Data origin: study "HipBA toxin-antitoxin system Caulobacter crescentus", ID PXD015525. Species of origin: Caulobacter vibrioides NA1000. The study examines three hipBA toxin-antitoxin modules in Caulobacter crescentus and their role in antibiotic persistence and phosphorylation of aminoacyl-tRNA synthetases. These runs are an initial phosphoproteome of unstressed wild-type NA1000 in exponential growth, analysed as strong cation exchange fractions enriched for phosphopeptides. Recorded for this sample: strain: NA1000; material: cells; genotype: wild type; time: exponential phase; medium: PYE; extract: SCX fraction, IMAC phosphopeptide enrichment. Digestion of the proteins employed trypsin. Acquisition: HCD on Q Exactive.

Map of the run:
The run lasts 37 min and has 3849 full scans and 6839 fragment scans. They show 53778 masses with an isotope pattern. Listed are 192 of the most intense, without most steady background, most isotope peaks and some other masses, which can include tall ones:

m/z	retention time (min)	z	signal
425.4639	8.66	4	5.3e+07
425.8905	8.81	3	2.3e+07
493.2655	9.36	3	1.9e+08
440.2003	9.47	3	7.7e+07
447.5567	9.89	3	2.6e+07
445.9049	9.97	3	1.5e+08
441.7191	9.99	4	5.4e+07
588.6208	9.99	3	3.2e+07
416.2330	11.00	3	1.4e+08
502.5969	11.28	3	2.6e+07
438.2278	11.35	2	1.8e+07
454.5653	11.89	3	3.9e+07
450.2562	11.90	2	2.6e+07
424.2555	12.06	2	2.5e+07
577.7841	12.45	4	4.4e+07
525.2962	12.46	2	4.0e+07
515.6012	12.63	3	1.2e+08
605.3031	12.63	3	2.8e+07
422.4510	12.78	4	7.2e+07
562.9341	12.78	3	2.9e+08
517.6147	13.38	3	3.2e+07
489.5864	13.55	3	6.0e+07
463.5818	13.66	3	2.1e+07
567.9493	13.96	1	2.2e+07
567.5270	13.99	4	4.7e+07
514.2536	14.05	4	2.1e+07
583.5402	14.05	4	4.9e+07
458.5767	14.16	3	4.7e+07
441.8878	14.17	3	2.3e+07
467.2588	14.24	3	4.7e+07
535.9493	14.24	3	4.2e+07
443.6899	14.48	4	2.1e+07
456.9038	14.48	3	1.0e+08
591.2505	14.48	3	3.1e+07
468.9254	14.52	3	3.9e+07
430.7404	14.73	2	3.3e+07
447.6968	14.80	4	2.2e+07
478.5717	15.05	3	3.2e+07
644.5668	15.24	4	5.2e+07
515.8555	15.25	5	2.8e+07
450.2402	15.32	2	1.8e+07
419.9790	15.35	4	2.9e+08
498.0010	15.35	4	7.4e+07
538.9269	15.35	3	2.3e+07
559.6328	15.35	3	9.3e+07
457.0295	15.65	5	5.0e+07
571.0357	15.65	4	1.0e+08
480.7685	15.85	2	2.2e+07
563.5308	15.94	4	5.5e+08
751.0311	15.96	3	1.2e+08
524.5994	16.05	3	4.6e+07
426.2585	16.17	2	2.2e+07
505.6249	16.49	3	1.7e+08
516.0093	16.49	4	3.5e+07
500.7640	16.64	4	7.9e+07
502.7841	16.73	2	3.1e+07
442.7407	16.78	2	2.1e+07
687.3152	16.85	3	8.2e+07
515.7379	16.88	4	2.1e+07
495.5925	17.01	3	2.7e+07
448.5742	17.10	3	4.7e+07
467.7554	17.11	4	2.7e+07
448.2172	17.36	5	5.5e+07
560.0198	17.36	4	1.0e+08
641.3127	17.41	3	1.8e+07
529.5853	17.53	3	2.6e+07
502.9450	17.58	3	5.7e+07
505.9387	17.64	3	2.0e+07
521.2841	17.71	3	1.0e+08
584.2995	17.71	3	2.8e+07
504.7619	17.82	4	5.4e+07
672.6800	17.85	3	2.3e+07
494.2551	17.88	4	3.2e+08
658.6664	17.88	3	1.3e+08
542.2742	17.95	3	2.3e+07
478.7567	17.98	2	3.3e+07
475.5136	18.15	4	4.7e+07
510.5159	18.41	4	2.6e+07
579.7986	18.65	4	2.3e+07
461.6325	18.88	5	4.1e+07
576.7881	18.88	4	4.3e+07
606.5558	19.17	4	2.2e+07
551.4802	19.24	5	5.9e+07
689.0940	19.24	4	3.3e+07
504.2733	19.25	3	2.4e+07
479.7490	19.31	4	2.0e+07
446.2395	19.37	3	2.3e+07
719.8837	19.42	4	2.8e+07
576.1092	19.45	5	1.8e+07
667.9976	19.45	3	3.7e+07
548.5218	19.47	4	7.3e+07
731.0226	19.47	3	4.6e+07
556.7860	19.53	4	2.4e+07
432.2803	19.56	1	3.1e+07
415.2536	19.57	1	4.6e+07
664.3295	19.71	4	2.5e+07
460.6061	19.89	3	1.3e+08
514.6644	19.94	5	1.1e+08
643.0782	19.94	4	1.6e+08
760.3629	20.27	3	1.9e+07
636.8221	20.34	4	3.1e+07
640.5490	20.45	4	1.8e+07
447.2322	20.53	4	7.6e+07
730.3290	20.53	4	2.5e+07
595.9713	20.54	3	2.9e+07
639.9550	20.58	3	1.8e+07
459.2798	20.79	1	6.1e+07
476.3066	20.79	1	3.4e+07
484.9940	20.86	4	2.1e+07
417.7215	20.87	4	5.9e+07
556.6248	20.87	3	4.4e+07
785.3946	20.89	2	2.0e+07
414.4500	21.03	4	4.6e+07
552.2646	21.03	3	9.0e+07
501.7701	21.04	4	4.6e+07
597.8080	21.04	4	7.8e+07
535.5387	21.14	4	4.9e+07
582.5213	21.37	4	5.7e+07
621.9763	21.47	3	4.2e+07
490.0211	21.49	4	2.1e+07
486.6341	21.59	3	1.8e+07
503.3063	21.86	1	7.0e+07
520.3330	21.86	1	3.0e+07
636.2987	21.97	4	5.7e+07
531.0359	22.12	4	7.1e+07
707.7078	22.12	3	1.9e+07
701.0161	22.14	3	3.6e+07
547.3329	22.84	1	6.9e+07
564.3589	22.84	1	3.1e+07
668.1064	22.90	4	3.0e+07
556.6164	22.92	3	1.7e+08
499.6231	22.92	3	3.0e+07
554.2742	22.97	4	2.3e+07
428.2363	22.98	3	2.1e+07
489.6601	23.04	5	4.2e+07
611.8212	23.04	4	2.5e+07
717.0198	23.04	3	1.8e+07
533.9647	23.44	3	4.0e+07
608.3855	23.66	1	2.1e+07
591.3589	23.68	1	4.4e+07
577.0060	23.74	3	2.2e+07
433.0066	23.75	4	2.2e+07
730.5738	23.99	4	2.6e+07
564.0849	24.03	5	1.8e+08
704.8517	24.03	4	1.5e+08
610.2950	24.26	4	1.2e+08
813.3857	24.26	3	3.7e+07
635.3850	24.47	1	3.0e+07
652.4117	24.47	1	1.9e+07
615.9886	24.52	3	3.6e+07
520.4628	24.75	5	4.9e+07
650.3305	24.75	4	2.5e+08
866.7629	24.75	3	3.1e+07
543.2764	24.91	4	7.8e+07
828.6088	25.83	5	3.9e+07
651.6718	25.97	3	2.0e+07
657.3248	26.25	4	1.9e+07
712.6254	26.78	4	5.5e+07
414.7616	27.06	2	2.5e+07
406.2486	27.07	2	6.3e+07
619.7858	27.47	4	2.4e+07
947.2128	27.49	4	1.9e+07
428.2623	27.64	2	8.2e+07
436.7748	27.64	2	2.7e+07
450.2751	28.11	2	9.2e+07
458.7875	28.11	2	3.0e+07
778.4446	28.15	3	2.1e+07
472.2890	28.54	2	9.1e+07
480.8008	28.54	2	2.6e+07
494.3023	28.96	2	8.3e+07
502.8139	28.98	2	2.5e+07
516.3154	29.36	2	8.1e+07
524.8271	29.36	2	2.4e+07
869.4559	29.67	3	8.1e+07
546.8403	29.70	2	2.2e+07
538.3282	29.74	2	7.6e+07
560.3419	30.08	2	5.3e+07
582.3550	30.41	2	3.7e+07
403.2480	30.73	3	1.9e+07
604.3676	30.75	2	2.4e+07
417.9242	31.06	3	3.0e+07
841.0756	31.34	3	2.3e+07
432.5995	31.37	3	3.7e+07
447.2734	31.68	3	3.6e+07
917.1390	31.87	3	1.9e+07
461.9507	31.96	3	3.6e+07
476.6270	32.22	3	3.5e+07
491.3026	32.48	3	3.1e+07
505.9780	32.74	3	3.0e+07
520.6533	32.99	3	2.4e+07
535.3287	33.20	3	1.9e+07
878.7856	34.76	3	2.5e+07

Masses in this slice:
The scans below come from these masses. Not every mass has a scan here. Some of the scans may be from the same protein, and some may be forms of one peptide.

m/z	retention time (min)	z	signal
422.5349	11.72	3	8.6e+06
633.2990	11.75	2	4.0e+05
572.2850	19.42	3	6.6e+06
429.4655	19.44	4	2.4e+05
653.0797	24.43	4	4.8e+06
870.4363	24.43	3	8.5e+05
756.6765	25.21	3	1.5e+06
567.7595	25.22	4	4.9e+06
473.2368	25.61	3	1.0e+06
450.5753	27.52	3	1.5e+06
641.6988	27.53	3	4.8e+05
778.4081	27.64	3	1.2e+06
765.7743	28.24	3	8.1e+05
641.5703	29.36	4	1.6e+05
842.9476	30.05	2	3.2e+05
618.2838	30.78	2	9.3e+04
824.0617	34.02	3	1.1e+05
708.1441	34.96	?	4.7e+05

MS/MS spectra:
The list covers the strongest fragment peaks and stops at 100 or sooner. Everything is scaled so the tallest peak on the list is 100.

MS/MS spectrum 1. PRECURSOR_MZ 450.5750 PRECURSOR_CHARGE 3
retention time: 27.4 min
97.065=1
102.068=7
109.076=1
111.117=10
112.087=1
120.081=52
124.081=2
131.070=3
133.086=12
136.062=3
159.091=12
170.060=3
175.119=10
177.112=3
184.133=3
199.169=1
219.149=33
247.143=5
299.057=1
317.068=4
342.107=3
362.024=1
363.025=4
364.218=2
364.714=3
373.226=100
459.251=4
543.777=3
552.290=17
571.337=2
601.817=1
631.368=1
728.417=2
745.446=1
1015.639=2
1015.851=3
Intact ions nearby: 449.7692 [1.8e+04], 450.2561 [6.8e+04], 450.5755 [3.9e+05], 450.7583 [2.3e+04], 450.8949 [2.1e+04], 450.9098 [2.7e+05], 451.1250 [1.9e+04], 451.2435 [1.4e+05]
Identified fragments: y1 (175.119) | y6 (745.446) | y6++ (373.226) | y8++ (459.251) | y9++ (552.290) | b2 (247.143) | y5-NH3 (631.368) | y6-NH3 (728.417) | y6-NH3++ (364.714) | y9-NH3++ (543.777) | a2 (219.149) | internal PGIFR (571.337) | imm(R-NH3) (112.087) | imm(F) (120.081) | imm(W) (159.091)
Candidates, best first:
  FVWGDPGIFRR, probability 0.99
Source protein: Metal-dependent hydrolase (CCNA_01406, A0A0H3C6G1)

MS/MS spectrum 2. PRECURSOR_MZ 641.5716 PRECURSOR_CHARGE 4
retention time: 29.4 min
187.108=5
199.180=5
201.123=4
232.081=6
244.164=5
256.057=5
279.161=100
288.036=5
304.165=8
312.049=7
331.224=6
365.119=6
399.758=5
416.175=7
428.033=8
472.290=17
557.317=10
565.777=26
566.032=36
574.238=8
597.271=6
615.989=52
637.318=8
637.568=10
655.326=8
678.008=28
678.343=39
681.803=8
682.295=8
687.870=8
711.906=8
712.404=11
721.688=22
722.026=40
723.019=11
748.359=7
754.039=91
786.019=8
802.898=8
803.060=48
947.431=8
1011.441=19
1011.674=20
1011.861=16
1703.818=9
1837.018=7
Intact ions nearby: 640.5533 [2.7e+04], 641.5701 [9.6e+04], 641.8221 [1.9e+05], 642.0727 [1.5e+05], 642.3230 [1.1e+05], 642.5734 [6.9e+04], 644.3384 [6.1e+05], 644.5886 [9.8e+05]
Identified fragments: y2 (331.224) | y4 (557.317) | y4++ (279.161) | y11++ (687.870) | y15+++ (615.989) | y17+++ (678.008) | y18+++ (721.688) | y19+++ (754.039) | y19++++ (565.777) | y20+++ (803.060) | b3 (304.165) | p-NH3++++ (637.318) | internal SL (201.123) | y19++++ M+1 (566.032) | p-NH3++++ M+1 (637.568) | y17+++ M+1 (678.343) | y18+++ M+1 (722.026)
Candidates, best first:
  GVFPMADAREDESLFLIDPERR, probability 0.90
Source protein: Leucyl/phenylalanyl-tRNA--protein transferase (aat, B8GWN5)

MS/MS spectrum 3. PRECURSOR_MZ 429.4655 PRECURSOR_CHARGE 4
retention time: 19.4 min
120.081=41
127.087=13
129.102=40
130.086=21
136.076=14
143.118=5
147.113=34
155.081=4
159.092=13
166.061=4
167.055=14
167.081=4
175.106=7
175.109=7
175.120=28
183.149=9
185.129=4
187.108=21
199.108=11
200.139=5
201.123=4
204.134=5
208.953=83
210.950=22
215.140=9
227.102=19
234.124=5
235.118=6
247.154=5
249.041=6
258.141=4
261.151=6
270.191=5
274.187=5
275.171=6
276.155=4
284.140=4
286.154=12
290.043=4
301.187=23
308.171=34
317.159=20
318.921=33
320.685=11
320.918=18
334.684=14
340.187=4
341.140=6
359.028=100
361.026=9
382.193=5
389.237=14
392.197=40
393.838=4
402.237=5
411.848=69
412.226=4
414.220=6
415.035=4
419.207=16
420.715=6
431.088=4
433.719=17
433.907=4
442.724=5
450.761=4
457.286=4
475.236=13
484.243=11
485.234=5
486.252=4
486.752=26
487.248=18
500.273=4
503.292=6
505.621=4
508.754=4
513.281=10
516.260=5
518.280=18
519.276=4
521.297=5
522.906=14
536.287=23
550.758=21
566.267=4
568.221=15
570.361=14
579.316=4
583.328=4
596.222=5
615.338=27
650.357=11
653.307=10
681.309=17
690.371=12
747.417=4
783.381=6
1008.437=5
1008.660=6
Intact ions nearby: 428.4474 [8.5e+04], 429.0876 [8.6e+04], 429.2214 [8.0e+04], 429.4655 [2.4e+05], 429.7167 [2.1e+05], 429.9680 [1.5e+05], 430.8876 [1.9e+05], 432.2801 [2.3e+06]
Identified fragments: y1 (147.113) | y2 (276.155) | y3 (389.237) | y4 (518.280) | y5 (615.338) | y5++ (308.171) | b4 (521.297) | b4++ (261.151) | b5++ (334.684) | b6 (783.381) | b6++ (392.197) | b7++ (442.724) | b9++ (550.758) | y1-H2O (129.102) | y1-NH3 (130.086) | y2-H2O (258.141) | y4-H2O (500.273) | b4-H2O (503.292) | b5-H2O (650.357) | b7-H2O++ (433.719) | b8-H2O++ (484.243) | internal PEI (340.187) | imm(F) (120.081)
Candidates, best first:
  HRNLFDTTDPEIEK, probability 0.99
Source protein: Metal-dependent hydrolase (CCNA_01406, A0A0H3C6G1)

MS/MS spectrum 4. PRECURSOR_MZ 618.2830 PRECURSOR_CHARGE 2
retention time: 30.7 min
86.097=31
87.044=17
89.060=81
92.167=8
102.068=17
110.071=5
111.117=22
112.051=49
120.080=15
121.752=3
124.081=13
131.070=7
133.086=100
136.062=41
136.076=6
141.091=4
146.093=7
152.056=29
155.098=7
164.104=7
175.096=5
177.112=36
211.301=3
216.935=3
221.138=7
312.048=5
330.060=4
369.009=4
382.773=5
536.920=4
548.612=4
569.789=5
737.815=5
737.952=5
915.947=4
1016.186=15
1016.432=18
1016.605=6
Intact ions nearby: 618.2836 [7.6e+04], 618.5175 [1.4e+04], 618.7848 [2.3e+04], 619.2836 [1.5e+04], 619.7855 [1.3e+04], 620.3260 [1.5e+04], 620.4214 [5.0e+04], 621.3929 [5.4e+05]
Identified fragments: none
Candidates, best first: no reliable match

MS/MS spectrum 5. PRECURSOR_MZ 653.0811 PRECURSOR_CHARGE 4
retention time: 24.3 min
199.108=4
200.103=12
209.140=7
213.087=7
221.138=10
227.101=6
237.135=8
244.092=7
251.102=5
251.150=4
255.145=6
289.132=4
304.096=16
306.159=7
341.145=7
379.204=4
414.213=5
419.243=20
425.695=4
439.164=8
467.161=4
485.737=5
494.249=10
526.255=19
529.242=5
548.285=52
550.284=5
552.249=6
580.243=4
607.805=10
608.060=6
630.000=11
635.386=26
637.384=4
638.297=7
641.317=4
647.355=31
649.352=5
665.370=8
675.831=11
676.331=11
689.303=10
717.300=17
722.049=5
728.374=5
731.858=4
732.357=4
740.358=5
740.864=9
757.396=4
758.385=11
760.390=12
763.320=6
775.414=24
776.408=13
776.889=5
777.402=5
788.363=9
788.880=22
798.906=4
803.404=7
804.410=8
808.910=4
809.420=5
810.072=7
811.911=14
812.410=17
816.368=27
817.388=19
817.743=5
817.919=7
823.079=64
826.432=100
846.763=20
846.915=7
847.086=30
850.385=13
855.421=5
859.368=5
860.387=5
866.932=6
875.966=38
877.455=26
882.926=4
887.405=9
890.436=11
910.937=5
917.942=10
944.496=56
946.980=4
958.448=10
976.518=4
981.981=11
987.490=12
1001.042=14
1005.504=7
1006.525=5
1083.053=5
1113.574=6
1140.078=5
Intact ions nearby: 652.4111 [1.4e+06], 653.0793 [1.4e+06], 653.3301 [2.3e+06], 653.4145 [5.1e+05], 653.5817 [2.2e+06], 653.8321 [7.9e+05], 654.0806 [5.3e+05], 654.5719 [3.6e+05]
Identified fragments: y2 (306.159) | y3 (419.243) | y4 (548.285) | y5 (647.355) | y6 (775.414) | y7 (890.436) | y8 (987.490) | y8++ (494.249) | y13++ (728.374) | y15++ (826.432) | y16++ (875.966) | y17++ (944.496) | y17+++ (630.000) | y18++ (1001.042) | y19+++ (722.049) | y20++ (1140.078) | y20+++ (760.390) | y22+++ (823.079) | y23+++ (846.763) | b3 (200.103) | b8 (859.368) | b9 (958.448) | b16++ (811.911) | b18++ (917.942) | b19++ (981.981) | y2-NH3 (289.132) | y6-H2O (757.396) | y6-NH3 (758.385) | y6-H2O++ (379.204) | y8-NH3++ (485.737) | y12-H2O++ (641.317) | y15-NH3++ (817.919) | b13-NH3++ (675.831) | b16-NH3++ (803.404) | internal PT (199.108) | internal HV-CO (209.140) | internal PD (213.087) | internal HV (237.135) | internal DQ (244.092) | internal LH (251.150) | internal GMD (304.096) | internal PDQ (341.145) | internal YLH (414.213) | internal GMDY (467.161) | internal DYLH (529.242) | b13-NH3++ M+1 (676.331) | b16++ M+1 (812.410)
Candidates, best first:
  AAGMDYLHVPVRGGPTPDQVEIMR, probability 0.99
Source protein: Phosphatase (CCNA_00973, A0A0H3C6T6)

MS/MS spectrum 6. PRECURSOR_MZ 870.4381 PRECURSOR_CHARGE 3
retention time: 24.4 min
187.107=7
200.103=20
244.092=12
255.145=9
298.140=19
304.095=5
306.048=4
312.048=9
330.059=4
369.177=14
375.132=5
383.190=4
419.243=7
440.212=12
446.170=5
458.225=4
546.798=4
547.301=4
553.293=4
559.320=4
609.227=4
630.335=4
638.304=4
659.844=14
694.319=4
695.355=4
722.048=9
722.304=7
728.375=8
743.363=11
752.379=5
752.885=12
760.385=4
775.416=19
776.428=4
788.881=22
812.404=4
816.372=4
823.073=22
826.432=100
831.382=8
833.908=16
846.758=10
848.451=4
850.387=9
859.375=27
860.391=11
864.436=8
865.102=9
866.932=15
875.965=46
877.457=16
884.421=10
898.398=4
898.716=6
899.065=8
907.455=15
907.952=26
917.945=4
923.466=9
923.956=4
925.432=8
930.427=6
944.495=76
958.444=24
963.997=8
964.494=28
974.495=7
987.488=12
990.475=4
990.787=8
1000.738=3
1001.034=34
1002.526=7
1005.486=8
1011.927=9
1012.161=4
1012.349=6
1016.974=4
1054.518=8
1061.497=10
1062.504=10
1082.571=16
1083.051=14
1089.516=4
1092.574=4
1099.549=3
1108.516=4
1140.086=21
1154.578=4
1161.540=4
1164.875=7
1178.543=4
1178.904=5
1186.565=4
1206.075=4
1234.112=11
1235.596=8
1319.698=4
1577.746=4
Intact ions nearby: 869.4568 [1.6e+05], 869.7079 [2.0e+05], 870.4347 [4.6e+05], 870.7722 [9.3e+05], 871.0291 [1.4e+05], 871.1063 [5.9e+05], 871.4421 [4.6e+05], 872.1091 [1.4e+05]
The same neutral mass as scan 5, at another charge and at about the same time. Shared peaks include that scan's y13++, y15++, y16++, y17++, y18++, y20++, y22+++ and y23+++.
Identified fragments: y3 (419.243) | y6 (775.416) | y8 (987.488) | y13++ (728.375) | y15++ (826.432) | y16++ (875.965) | y17++ (944.495) | y18++ (1001.034) | y19++ (1082.571) | y20++ (1140.086) | y22++ (1234.112) | y22+++ (823.073) | y23+++ (846.758) | b3 (200.103) | b5 (446.170) | b6 (609.227) | b8 (859.375) | b9 (958.444) | b18++ (917.945) | b15-H2O++ (752.379) | a8 (831.382) | p-H2O+++ (864.436) | internal DQ (244.092) | internal GMD (304.095) | internal AGMD (375.132) | internal PDQV (440.212)
Candidates, best first:
  AAGMDYLHVPVRGGPTPDQVEIMR, probability 0.99
Source protein: Phosphatase (CCNA_00973, A0A0H3C6T6)

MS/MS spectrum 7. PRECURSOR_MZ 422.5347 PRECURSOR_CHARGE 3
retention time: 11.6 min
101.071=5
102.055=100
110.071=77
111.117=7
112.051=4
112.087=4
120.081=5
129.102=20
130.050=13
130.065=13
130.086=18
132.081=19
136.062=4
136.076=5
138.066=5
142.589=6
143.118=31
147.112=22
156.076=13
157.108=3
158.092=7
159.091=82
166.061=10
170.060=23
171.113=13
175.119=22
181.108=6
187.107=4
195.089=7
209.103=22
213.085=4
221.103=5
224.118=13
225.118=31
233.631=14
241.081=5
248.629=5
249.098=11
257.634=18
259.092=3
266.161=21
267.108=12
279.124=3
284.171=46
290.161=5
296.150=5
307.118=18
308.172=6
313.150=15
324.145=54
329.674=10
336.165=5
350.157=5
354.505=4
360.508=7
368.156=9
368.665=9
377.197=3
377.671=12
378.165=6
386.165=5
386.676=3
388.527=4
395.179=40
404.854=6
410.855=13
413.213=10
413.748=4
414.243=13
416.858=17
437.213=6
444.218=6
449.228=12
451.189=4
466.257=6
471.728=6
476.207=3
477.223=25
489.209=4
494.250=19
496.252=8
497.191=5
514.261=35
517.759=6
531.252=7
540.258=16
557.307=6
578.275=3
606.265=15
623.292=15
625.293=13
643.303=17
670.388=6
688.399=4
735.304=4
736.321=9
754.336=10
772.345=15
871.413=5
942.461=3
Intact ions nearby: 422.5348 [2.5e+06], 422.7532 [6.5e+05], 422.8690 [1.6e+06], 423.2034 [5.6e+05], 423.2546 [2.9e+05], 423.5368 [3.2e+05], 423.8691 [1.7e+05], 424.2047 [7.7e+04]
Identified fragments: y1 (147.112) | y2 (284.171) | y2++ (142.589) | y3 (413.213) | y4 (514.261) | y4++ (257.634) | y5 (643.303) | y6 (772.345) | y6++ (386.676) | y7 (871.413) | y8++ (471.728) | y9++ (540.258) | y9+++ (360.508) | b2 (324.145) | b3 (395.179) | b4 (494.250) | b5 (623.292) | y1-H2O (129.102) | y1-NH3 (130.086) | y2-H2O (266.161) | y4-H2O (496.252) | y4-H2O++ (248.629) | y5-H2O (625.293) | y5-H2O++ (313.150) | y6-H2O (754.336) | y6-H2O++ (377.671) | y6-NH3++ (378.165) | y9-H2O++ (531.252) | a2 (296.150) | a4 (466.257) | p-NH3+++ (416.858) | internal AV-CO (143.118) | internal AV (171.113) | internal HA-CO (181.108) | internal HA (209.103) | internal EE-H2O (241.081) | internal EH-H2O (249.098) | internal EE (259.092) | internal EH (267.108) | internal HAV (308.172) | internal TEH (368.156) | internal HAVE (437.213) | imm(E) (102.055) | imm(H) (110.071) | imm(W) (159.091)
Candidates, best first:
  WHAVEETEHK, probability 0.99
Source protein: Metal-dependent hydrolase (CCNA_01406, A0A0H3C6G1)

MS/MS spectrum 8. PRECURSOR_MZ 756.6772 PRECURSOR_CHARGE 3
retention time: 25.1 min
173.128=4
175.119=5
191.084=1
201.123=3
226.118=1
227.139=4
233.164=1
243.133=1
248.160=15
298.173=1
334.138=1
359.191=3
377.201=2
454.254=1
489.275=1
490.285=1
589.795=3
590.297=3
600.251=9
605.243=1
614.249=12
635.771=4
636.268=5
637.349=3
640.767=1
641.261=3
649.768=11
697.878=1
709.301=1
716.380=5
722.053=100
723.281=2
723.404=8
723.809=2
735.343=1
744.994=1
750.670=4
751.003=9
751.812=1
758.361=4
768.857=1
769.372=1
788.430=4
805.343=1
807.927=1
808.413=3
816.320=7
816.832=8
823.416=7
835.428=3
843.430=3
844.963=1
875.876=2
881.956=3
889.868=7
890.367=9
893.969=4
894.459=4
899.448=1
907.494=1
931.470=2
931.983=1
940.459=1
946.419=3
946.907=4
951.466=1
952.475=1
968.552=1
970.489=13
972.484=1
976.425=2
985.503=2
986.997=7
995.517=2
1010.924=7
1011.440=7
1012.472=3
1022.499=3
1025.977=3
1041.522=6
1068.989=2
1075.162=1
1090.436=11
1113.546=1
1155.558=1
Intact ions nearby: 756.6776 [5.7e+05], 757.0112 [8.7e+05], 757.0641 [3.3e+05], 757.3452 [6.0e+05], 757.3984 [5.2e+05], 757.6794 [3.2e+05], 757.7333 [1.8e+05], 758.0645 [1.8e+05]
Identified fragments: y2 (248.160) | y3 (377.201) | y4 (490.285) | y5 (637.349) | y7 (823.416) | y8 (970.489) | y9 (1041.522) | y10++ (589.795) | y13++ (768.857) | y19++ (1068.989) | b10 (1090.436) | b11++ (614.249) | b12++ (649.768) | b14++ (751.812) | b16++ (889.868) | b17++ (946.419) | b18++ (1010.924) | y3-H2O (359.191) | y8-H2O (952.475) | b11-H2O++ (605.243) | b12-H2O++ (640.767) | b12-NH3++ (641.261) | a2 (191.084) | p-H2O+++ (750.670) | p-NH3+++ (751.003) | internal FGE (334.138) | y10++ M+1 (590.297) | b16++ M+1 (890.367)
Candidates, best first:
  MSGNGREWGDHAFGEFLETK, probability 0.99
Source protein: Aldehyde dehydrogenase (CCNA_00424, A0A0H3C6U9)

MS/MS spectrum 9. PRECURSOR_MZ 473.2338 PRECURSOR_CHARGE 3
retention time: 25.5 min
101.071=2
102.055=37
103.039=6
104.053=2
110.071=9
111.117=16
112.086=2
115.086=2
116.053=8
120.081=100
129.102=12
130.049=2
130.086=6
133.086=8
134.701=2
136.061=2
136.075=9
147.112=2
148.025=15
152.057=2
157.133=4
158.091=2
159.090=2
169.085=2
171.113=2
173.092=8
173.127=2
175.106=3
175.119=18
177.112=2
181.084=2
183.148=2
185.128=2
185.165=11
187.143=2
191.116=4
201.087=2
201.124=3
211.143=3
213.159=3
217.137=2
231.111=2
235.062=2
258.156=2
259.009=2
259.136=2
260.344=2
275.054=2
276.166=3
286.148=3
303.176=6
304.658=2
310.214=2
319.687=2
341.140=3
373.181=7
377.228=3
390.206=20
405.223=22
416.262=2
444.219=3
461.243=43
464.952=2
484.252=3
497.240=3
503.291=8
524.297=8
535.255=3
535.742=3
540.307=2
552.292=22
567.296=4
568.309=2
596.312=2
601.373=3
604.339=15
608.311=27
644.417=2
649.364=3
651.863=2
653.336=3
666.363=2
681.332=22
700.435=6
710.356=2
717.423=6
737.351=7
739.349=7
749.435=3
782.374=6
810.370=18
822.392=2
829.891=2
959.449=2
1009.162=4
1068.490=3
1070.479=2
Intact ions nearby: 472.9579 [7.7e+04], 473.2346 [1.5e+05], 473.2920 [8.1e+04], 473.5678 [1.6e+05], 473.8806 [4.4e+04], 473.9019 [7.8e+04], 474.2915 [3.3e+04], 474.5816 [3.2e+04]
Identified fragments: y1 (175.119) | y2 (276.166) | y3 (390.206) | y4 (461.243) | y5 (608.311) | y5++ (304.658) | y6 (737.351) | b2 (258.156) | b3 (405.223) | b4 (552.292) | b5 (681.332) | b6 (810.370) | y1-NH3 (158.091) | y2-NH3 (259.136) | y3-NH3 (373.181) | y4-NH3 (444.219) | b4-NH3 (535.255) | a3 (377.228) | a4 (524.297) | a5 (653.336) | a6 (782.374) | imm(E) (102.055) | imm(R-NH3) (112.086) | imm(F) (120.081)
Candidates, best first:
  RTFFEEFANTR, probability 0.99
Source protein: Ribosomal RNA small subunit methyltransferase I (rsmI, A0A0H3C5A7)
Likely interfering peptide: YKVPLVITSLGAR (3+, m/z 472.96): y3 (303.176) | y4 (416.262) | y5 (503.291) | y6 (604.339) | b6 (700.435) | y7 (717.423)

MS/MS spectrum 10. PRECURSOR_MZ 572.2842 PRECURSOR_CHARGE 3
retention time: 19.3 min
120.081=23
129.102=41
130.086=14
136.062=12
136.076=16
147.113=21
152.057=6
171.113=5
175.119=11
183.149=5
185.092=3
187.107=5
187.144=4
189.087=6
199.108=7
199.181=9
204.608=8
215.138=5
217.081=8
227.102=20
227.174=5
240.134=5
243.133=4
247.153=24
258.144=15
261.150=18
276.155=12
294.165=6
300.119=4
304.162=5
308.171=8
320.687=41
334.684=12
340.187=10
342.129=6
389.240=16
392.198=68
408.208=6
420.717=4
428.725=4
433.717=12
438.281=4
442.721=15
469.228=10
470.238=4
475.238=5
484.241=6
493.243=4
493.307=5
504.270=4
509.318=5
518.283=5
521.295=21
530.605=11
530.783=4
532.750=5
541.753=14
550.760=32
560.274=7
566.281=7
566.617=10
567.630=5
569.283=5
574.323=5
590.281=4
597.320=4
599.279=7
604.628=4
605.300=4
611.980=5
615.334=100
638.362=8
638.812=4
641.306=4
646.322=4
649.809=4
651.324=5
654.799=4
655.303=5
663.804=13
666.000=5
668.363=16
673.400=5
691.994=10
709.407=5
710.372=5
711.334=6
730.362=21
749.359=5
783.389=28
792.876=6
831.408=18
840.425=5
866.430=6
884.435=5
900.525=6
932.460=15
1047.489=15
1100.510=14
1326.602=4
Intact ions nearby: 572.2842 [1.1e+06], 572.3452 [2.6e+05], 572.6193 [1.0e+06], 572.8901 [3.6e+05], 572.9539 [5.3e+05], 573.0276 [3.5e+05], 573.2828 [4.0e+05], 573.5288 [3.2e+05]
The same neutral mass as scan 3, at another charge and at about the same time. The peaks in common include that scan's b7++, b9++, y1, y2, y3, y4, y5 and y5++.
Identified fragments: y1 (147.113) | y2 (276.155) | y3 (389.240) | y4 (518.283) | y5 (615.334) | y5++ (308.171) | y6 (730.362) | y7 (831.408) | y8 (932.460) | y9 (1047.489) | y12++ (711.334) | b2 (294.165) | b3 (408.208) | b3++ (204.608) | b4 (521.295) | b4++ (261.150) | b5 (668.363) | b5++ (334.684) | b6 (783.389) | b6++ (392.198) | b7 (884.435) | b7++ (442.721) | b8++ (493.243) | b9 (1100.510) | b9++ (550.760) | b10++ (599.279) | b11 (1326.602) | b11++ (663.804) | y1-H2O (129.102) | y1-NH3 (130.086) | y2-H2O (258.144) | y5-H2O (597.320) | b4-NH3 (504.270) | b7-H2O (866.430) | b7-H2O++ (433.717) | b8-H2O++ (484.241) | b9-H2O++ (541.753) | b10-H2O++ (590.281) | b11-H2O++ (654.799) | p-H2O+++ (566.281) | internal DT-CO (189.087) | internal PE-CO (199.108) | internal EI-CO (215.138) | internal DT (217.081) | internal PE (227.102) | internal EI (243.133) | internal PEI (340.187) | internal DPE (342.129) | internal PEIE (469.228) | imm(F) (120.081) | p-H2O+++ M+1 (566.617) | b11-H2O++ M+1 (655.303)
Candidates, best first:
  HRNLFDTTDPEIEK, probability 0.99
Source protein: Metal-dependent hydrolase (CCNA_01406, A0A0H3C6G1)

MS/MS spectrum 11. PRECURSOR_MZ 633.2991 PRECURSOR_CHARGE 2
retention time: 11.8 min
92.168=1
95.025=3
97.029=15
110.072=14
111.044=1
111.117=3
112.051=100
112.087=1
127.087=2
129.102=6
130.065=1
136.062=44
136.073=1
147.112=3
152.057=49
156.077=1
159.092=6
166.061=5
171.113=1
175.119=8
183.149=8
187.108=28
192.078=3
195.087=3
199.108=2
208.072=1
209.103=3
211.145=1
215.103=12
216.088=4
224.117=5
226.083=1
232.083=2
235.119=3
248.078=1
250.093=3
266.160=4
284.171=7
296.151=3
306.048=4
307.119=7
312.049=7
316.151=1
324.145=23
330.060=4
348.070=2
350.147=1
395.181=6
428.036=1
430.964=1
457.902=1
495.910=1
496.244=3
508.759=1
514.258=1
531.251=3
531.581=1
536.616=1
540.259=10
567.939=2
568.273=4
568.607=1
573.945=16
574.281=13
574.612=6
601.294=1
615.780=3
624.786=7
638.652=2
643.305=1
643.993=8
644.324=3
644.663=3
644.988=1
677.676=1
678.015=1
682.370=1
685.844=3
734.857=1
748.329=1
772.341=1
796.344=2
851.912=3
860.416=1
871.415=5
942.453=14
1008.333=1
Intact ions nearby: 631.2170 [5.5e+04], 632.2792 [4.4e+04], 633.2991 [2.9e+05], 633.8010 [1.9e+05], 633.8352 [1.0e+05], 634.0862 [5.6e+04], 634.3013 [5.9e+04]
Same neutral mass as scan 7, in a different charge state and at about the same time. The peaks in common include scan 7's b3, y1, y2, y4, y5, y6, y7 and y9++.
Identified fragments: y1 (147.112) | y2 (284.171) | y4 (514.258) | y5 (643.305) | y6 (772.341) | y7 (871.415) | y8 (942.453) | y9++ (540.259) | b2 (324.145) | b3 (395.181) | y1-H2O (129.102) | y2-H2O (266.160) | y9-H2O++ (531.251) | a2 (296.151) | p-NH3++ (624.786) | imm(H) (110.072) | imm(W) (159.092)
Candidates, best first:
  WHAVEETEHK, probability 0.99
Source protein: Metal-dependent hydrolase (CCNA_01406, A0A0H3C6G1)

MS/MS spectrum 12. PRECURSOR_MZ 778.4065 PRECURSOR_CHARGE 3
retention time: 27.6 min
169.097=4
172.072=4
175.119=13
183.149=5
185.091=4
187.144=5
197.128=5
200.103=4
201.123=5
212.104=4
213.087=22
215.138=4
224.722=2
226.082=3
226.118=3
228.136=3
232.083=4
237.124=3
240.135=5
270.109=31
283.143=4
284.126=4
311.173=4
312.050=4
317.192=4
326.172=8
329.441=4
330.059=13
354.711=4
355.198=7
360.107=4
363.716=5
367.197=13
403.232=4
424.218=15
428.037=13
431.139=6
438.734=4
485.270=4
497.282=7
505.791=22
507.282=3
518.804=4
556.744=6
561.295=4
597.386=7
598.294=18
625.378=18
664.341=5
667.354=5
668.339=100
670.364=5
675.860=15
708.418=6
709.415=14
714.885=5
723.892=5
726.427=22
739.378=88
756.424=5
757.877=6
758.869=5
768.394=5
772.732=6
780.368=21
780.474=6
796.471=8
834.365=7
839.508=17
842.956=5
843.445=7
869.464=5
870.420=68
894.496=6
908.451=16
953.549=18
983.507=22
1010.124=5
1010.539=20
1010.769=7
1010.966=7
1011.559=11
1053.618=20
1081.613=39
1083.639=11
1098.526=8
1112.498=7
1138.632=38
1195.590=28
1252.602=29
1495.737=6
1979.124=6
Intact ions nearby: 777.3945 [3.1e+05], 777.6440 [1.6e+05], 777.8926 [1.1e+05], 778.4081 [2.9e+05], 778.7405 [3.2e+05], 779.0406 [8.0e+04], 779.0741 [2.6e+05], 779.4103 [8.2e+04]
Identified fragments: y3 (367.197) | y4 (424.218) | y6 (668.339) | y7 (739.378) | y8 (870.420) | y9 (983.507) | y10 (1098.526) | y11 (1195.590) | y11++ (598.294) | y12 (1252.602) | b6 (625.378) | b7 (726.427) | b7++ (363.716) | b8 (839.508) | b9 (953.549) | b10++ (505.791) | b11 (1081.613) | b12 (1138.632) | b14++ (675.860) | b7-H2O (708.418) | b7-H2O++ (354.711) | b7-NH3++ (355.198) | b10-NH3++ (497.282) | b14-NH3++ (667.354) | b15-NH3++ (723.892) | a6 (597.386) | a11 (1053.618) | p-NH3+++ (772.732) | internal AP (169.097) | internal NG (172.072) | internal PD-CO (185.091) | internal TL-CO (187.144) | internal TL-H2O (197.128) | internal VT (201.123) | internal PD (213.087) | internal TL (215.138) | internal AGP (226.118) | internal QV (228.136) | internal GPD (270.109) | internal GAGP (283.143) | internal PDL (326.172)
Candidates, best first:
  LRAGQVTLNGAGPDLMAPFGGYK, probability 0.99
Source protein: Aldehyde dehydrogenase (CCNA_00424, A0A0H3C6U9)

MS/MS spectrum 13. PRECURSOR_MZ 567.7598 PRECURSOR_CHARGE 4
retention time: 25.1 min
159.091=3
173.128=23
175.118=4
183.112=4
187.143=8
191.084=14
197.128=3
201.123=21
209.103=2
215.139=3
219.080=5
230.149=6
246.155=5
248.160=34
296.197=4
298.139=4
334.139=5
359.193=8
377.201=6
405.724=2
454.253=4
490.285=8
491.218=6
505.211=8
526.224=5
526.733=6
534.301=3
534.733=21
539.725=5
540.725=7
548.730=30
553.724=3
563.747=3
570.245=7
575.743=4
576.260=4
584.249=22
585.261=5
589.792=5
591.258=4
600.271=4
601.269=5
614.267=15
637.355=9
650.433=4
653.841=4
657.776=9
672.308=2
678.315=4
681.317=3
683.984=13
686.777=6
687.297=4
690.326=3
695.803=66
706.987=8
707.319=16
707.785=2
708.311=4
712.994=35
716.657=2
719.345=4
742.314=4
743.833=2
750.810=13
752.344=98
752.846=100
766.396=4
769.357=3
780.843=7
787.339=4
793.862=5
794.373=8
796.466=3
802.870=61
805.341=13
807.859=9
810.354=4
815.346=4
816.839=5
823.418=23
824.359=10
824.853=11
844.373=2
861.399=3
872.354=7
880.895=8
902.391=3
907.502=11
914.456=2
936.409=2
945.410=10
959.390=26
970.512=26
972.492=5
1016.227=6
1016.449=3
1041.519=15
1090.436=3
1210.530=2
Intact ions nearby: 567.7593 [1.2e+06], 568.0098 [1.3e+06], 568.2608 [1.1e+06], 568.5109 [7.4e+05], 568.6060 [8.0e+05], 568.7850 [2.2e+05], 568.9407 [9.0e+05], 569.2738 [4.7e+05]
The same neutral mass as scan 8, at another charge and at about the same time. Shared peaks include that scan's b10, y2, y3, y4, y5, y7, y9 and y10++.
Identified fragments: y2 (248.160) | y3 (377.201) | y4 (490.285) | y5 (637.355) | y6 (766.396) | y7 (823.418) | y9 (1041.519) | y10++ (589.792) | y18+++ (683.984) | y19+++ (712.994) | b2 (219.080) | b10 (1090.436) | y2-H2O (230.149) | y3-H2O (359.193) | b6-H2O (585.261) | a2 (191.084) | imm(W) (159.091)
Candidates, best first:
  MSGNGREWGDHAFGEFLETK, probability 0.99
Source protein: Aldehyde dehydrogenase (CCNA_00424, A0A0H3C6U9)

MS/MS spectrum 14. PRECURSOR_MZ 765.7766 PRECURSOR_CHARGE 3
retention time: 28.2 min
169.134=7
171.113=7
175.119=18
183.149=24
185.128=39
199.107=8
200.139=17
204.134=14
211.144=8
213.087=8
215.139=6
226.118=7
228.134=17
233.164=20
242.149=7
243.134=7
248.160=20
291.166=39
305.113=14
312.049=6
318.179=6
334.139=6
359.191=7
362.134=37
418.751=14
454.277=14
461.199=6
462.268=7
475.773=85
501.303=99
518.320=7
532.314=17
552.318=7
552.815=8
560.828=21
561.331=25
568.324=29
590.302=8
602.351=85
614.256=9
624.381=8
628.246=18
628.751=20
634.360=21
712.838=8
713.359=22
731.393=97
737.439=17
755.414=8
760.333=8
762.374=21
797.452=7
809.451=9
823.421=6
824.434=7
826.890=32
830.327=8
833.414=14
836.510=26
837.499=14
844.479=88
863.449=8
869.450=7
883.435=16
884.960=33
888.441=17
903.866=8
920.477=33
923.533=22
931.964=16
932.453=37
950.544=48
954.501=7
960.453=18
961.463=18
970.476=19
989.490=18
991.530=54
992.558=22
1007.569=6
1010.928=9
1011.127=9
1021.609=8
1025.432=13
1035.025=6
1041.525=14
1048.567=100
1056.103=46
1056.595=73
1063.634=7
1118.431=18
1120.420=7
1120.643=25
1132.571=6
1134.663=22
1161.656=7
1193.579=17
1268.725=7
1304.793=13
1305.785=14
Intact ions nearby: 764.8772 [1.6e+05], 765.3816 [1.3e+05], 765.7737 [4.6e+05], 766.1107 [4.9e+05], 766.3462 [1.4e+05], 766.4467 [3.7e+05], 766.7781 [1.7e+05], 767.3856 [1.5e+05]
Identified fragments: y2 (204.134) | y3 (291.166) | y5 (501.303) | y6 (602.351) | y7 (731.393) | y8 (844.479) | y10 (1048.567) | y11 (1161.656) | y19++ (1007.569) | y20++ (1056.103) | b2 (185.128) | b11 (1134.663) | b12++ (624.381) | y5-H2O++ (242.149) | internal LGF (318.179) | internal PTVR (454.277) | y20++ M+1 (1056.595)
Candidates, best first:
  IAPTVRPVSVNLGFIETPISGK, probability 0.99
Source protein: Heme:hemopexin-binding protein (CCNA_00638, A0A0H3C483)

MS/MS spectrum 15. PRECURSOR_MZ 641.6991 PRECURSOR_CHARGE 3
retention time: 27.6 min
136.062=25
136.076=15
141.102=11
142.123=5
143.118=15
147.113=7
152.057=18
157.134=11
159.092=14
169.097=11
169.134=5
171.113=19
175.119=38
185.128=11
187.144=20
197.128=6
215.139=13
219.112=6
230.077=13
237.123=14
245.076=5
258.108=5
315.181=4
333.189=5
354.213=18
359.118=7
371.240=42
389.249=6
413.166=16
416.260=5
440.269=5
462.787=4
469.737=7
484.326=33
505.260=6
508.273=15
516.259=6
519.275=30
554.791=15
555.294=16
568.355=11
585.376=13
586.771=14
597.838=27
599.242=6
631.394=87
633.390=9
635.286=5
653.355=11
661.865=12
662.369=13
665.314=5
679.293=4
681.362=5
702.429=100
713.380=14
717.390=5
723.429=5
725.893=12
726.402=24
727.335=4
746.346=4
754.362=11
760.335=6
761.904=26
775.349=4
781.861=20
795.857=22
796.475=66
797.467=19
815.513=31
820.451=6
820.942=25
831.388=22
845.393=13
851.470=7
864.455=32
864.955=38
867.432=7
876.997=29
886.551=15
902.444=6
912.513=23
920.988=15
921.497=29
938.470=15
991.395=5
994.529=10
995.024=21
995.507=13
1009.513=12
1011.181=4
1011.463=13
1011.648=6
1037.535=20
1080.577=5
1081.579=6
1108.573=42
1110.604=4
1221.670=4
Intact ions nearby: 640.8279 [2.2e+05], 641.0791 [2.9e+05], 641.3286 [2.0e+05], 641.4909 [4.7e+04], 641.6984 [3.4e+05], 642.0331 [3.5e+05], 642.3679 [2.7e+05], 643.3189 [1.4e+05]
Identified fragments: y1 (175.119) | y3 (371.240) | y4 (484.326) | y5 (631.394) | y6 (702.429) | y7 (815.513) | y8 (886.551) | y15++ (820.451) | y16++ (876.997) | y17++ (912.513) | b2 (171.113) | b5 (568.355) | b8 (851.470) | b10 (1037.535) | b10++ (519.275) | b11 (1108.573) | b11++ (554.791) | b12 (1221.670) | y3-NH3 (354.213) | a2 (143.118) | a11 (1080.577) | internal GEA (258.108) | internal PEGE (413.166) | b11++ M+1 (555.294) | a11 M+1 (1081.579)
Candidates, best first:
  VAIQRGPEGEALAFLPVR, probability 0.99
Source protein: GNAT-family holdfast biogenesis protein HfsK (hfsK, A0A0H3CE47)

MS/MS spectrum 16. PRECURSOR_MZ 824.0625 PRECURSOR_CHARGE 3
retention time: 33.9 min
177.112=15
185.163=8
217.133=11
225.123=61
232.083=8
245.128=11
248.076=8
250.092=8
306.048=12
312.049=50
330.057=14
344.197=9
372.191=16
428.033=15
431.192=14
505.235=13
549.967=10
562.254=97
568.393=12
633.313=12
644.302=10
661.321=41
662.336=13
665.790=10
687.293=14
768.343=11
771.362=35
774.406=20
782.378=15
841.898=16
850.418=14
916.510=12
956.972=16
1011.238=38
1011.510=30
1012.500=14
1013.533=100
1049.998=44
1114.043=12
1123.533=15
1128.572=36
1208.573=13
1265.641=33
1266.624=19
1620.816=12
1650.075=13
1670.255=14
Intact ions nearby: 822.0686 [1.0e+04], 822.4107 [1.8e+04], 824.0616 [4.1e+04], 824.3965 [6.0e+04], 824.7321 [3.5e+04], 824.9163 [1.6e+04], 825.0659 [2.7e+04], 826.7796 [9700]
Identified fragments: none
Candidates, best first: none found

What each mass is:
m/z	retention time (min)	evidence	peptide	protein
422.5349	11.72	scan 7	WHAVEETEHK	Metal-dependent hydrolase (A0A0H3C6G1)
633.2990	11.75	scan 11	WHAVEETEHK	Metal-dependent hydrolase (A0A0H3C6G1)
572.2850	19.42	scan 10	HRNLFDTTDPEIEK	Metal-dependent hydrolase (A0A0H3C6G1)
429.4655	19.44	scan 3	HRNLFDTTDPEIEK	Metal-dependent hydrolase (A0A0H3C6G1)
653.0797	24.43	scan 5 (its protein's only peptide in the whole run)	AAGMDYLHVPVRGGPTPDQVEIMR	Phosphatase (A0A0H3C6T6) (rests on one peptide)
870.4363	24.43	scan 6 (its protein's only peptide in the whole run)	AAGMDYLHVPVRGGPTPDQVEIMR	Phosphatase (A0A0H3C6T6) (rests on one peptide)
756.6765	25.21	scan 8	MSGNGREWGDHAFGEFLETK	Aldehyde dehydrogenase (A0A0H3C6U9)
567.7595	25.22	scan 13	MSGNGREWGDHAFGEFLETK	Aldehyde dehydrogenase (A0A0H3C6U9)
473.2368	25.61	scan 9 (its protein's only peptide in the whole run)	RTFFEEFANTR	rsmI (rests on one peptide)
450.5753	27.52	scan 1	FVWGDPGIFRR	Metal-dependent hydrolase (A0A0H3C6G1)
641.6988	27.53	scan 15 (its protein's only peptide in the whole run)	VAIQRGPEGEALAFLPVR	hfsK (rests on one peptide)
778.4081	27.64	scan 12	LRAGQVTLNGAGPDLMAPFGGYK	Aldehyde dehydrogenase (A0A0H3C6U9)
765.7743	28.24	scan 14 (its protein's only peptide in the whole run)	IAPTVRPVSVNLGFIETPISGK	Heme:hemopexin-binding protein (A0A0H3C483) (rests on one peptide)
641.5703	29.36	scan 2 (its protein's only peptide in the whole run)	GVFPMADAREDESLFLIDPERR	aat (rests on one peptide)
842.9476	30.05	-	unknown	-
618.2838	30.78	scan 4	unknown	-
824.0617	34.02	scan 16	unknown	-
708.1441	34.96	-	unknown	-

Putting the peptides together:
- Scans 1, 3, 7, 10 and 11: 3 peptides of Metal-dependent hydrolase (CCNA_01406, A0A0H3C6G1). These scans cover residues 148-161, 165-174 and 237-247 of its 285 residues.
- Scans 8, 12 and 13: 2 peptides of Aldehyde dehydrogenase (CCNA_00424, A0A0H3C6U9). These scans cover residues 425-467 of its 479 residues.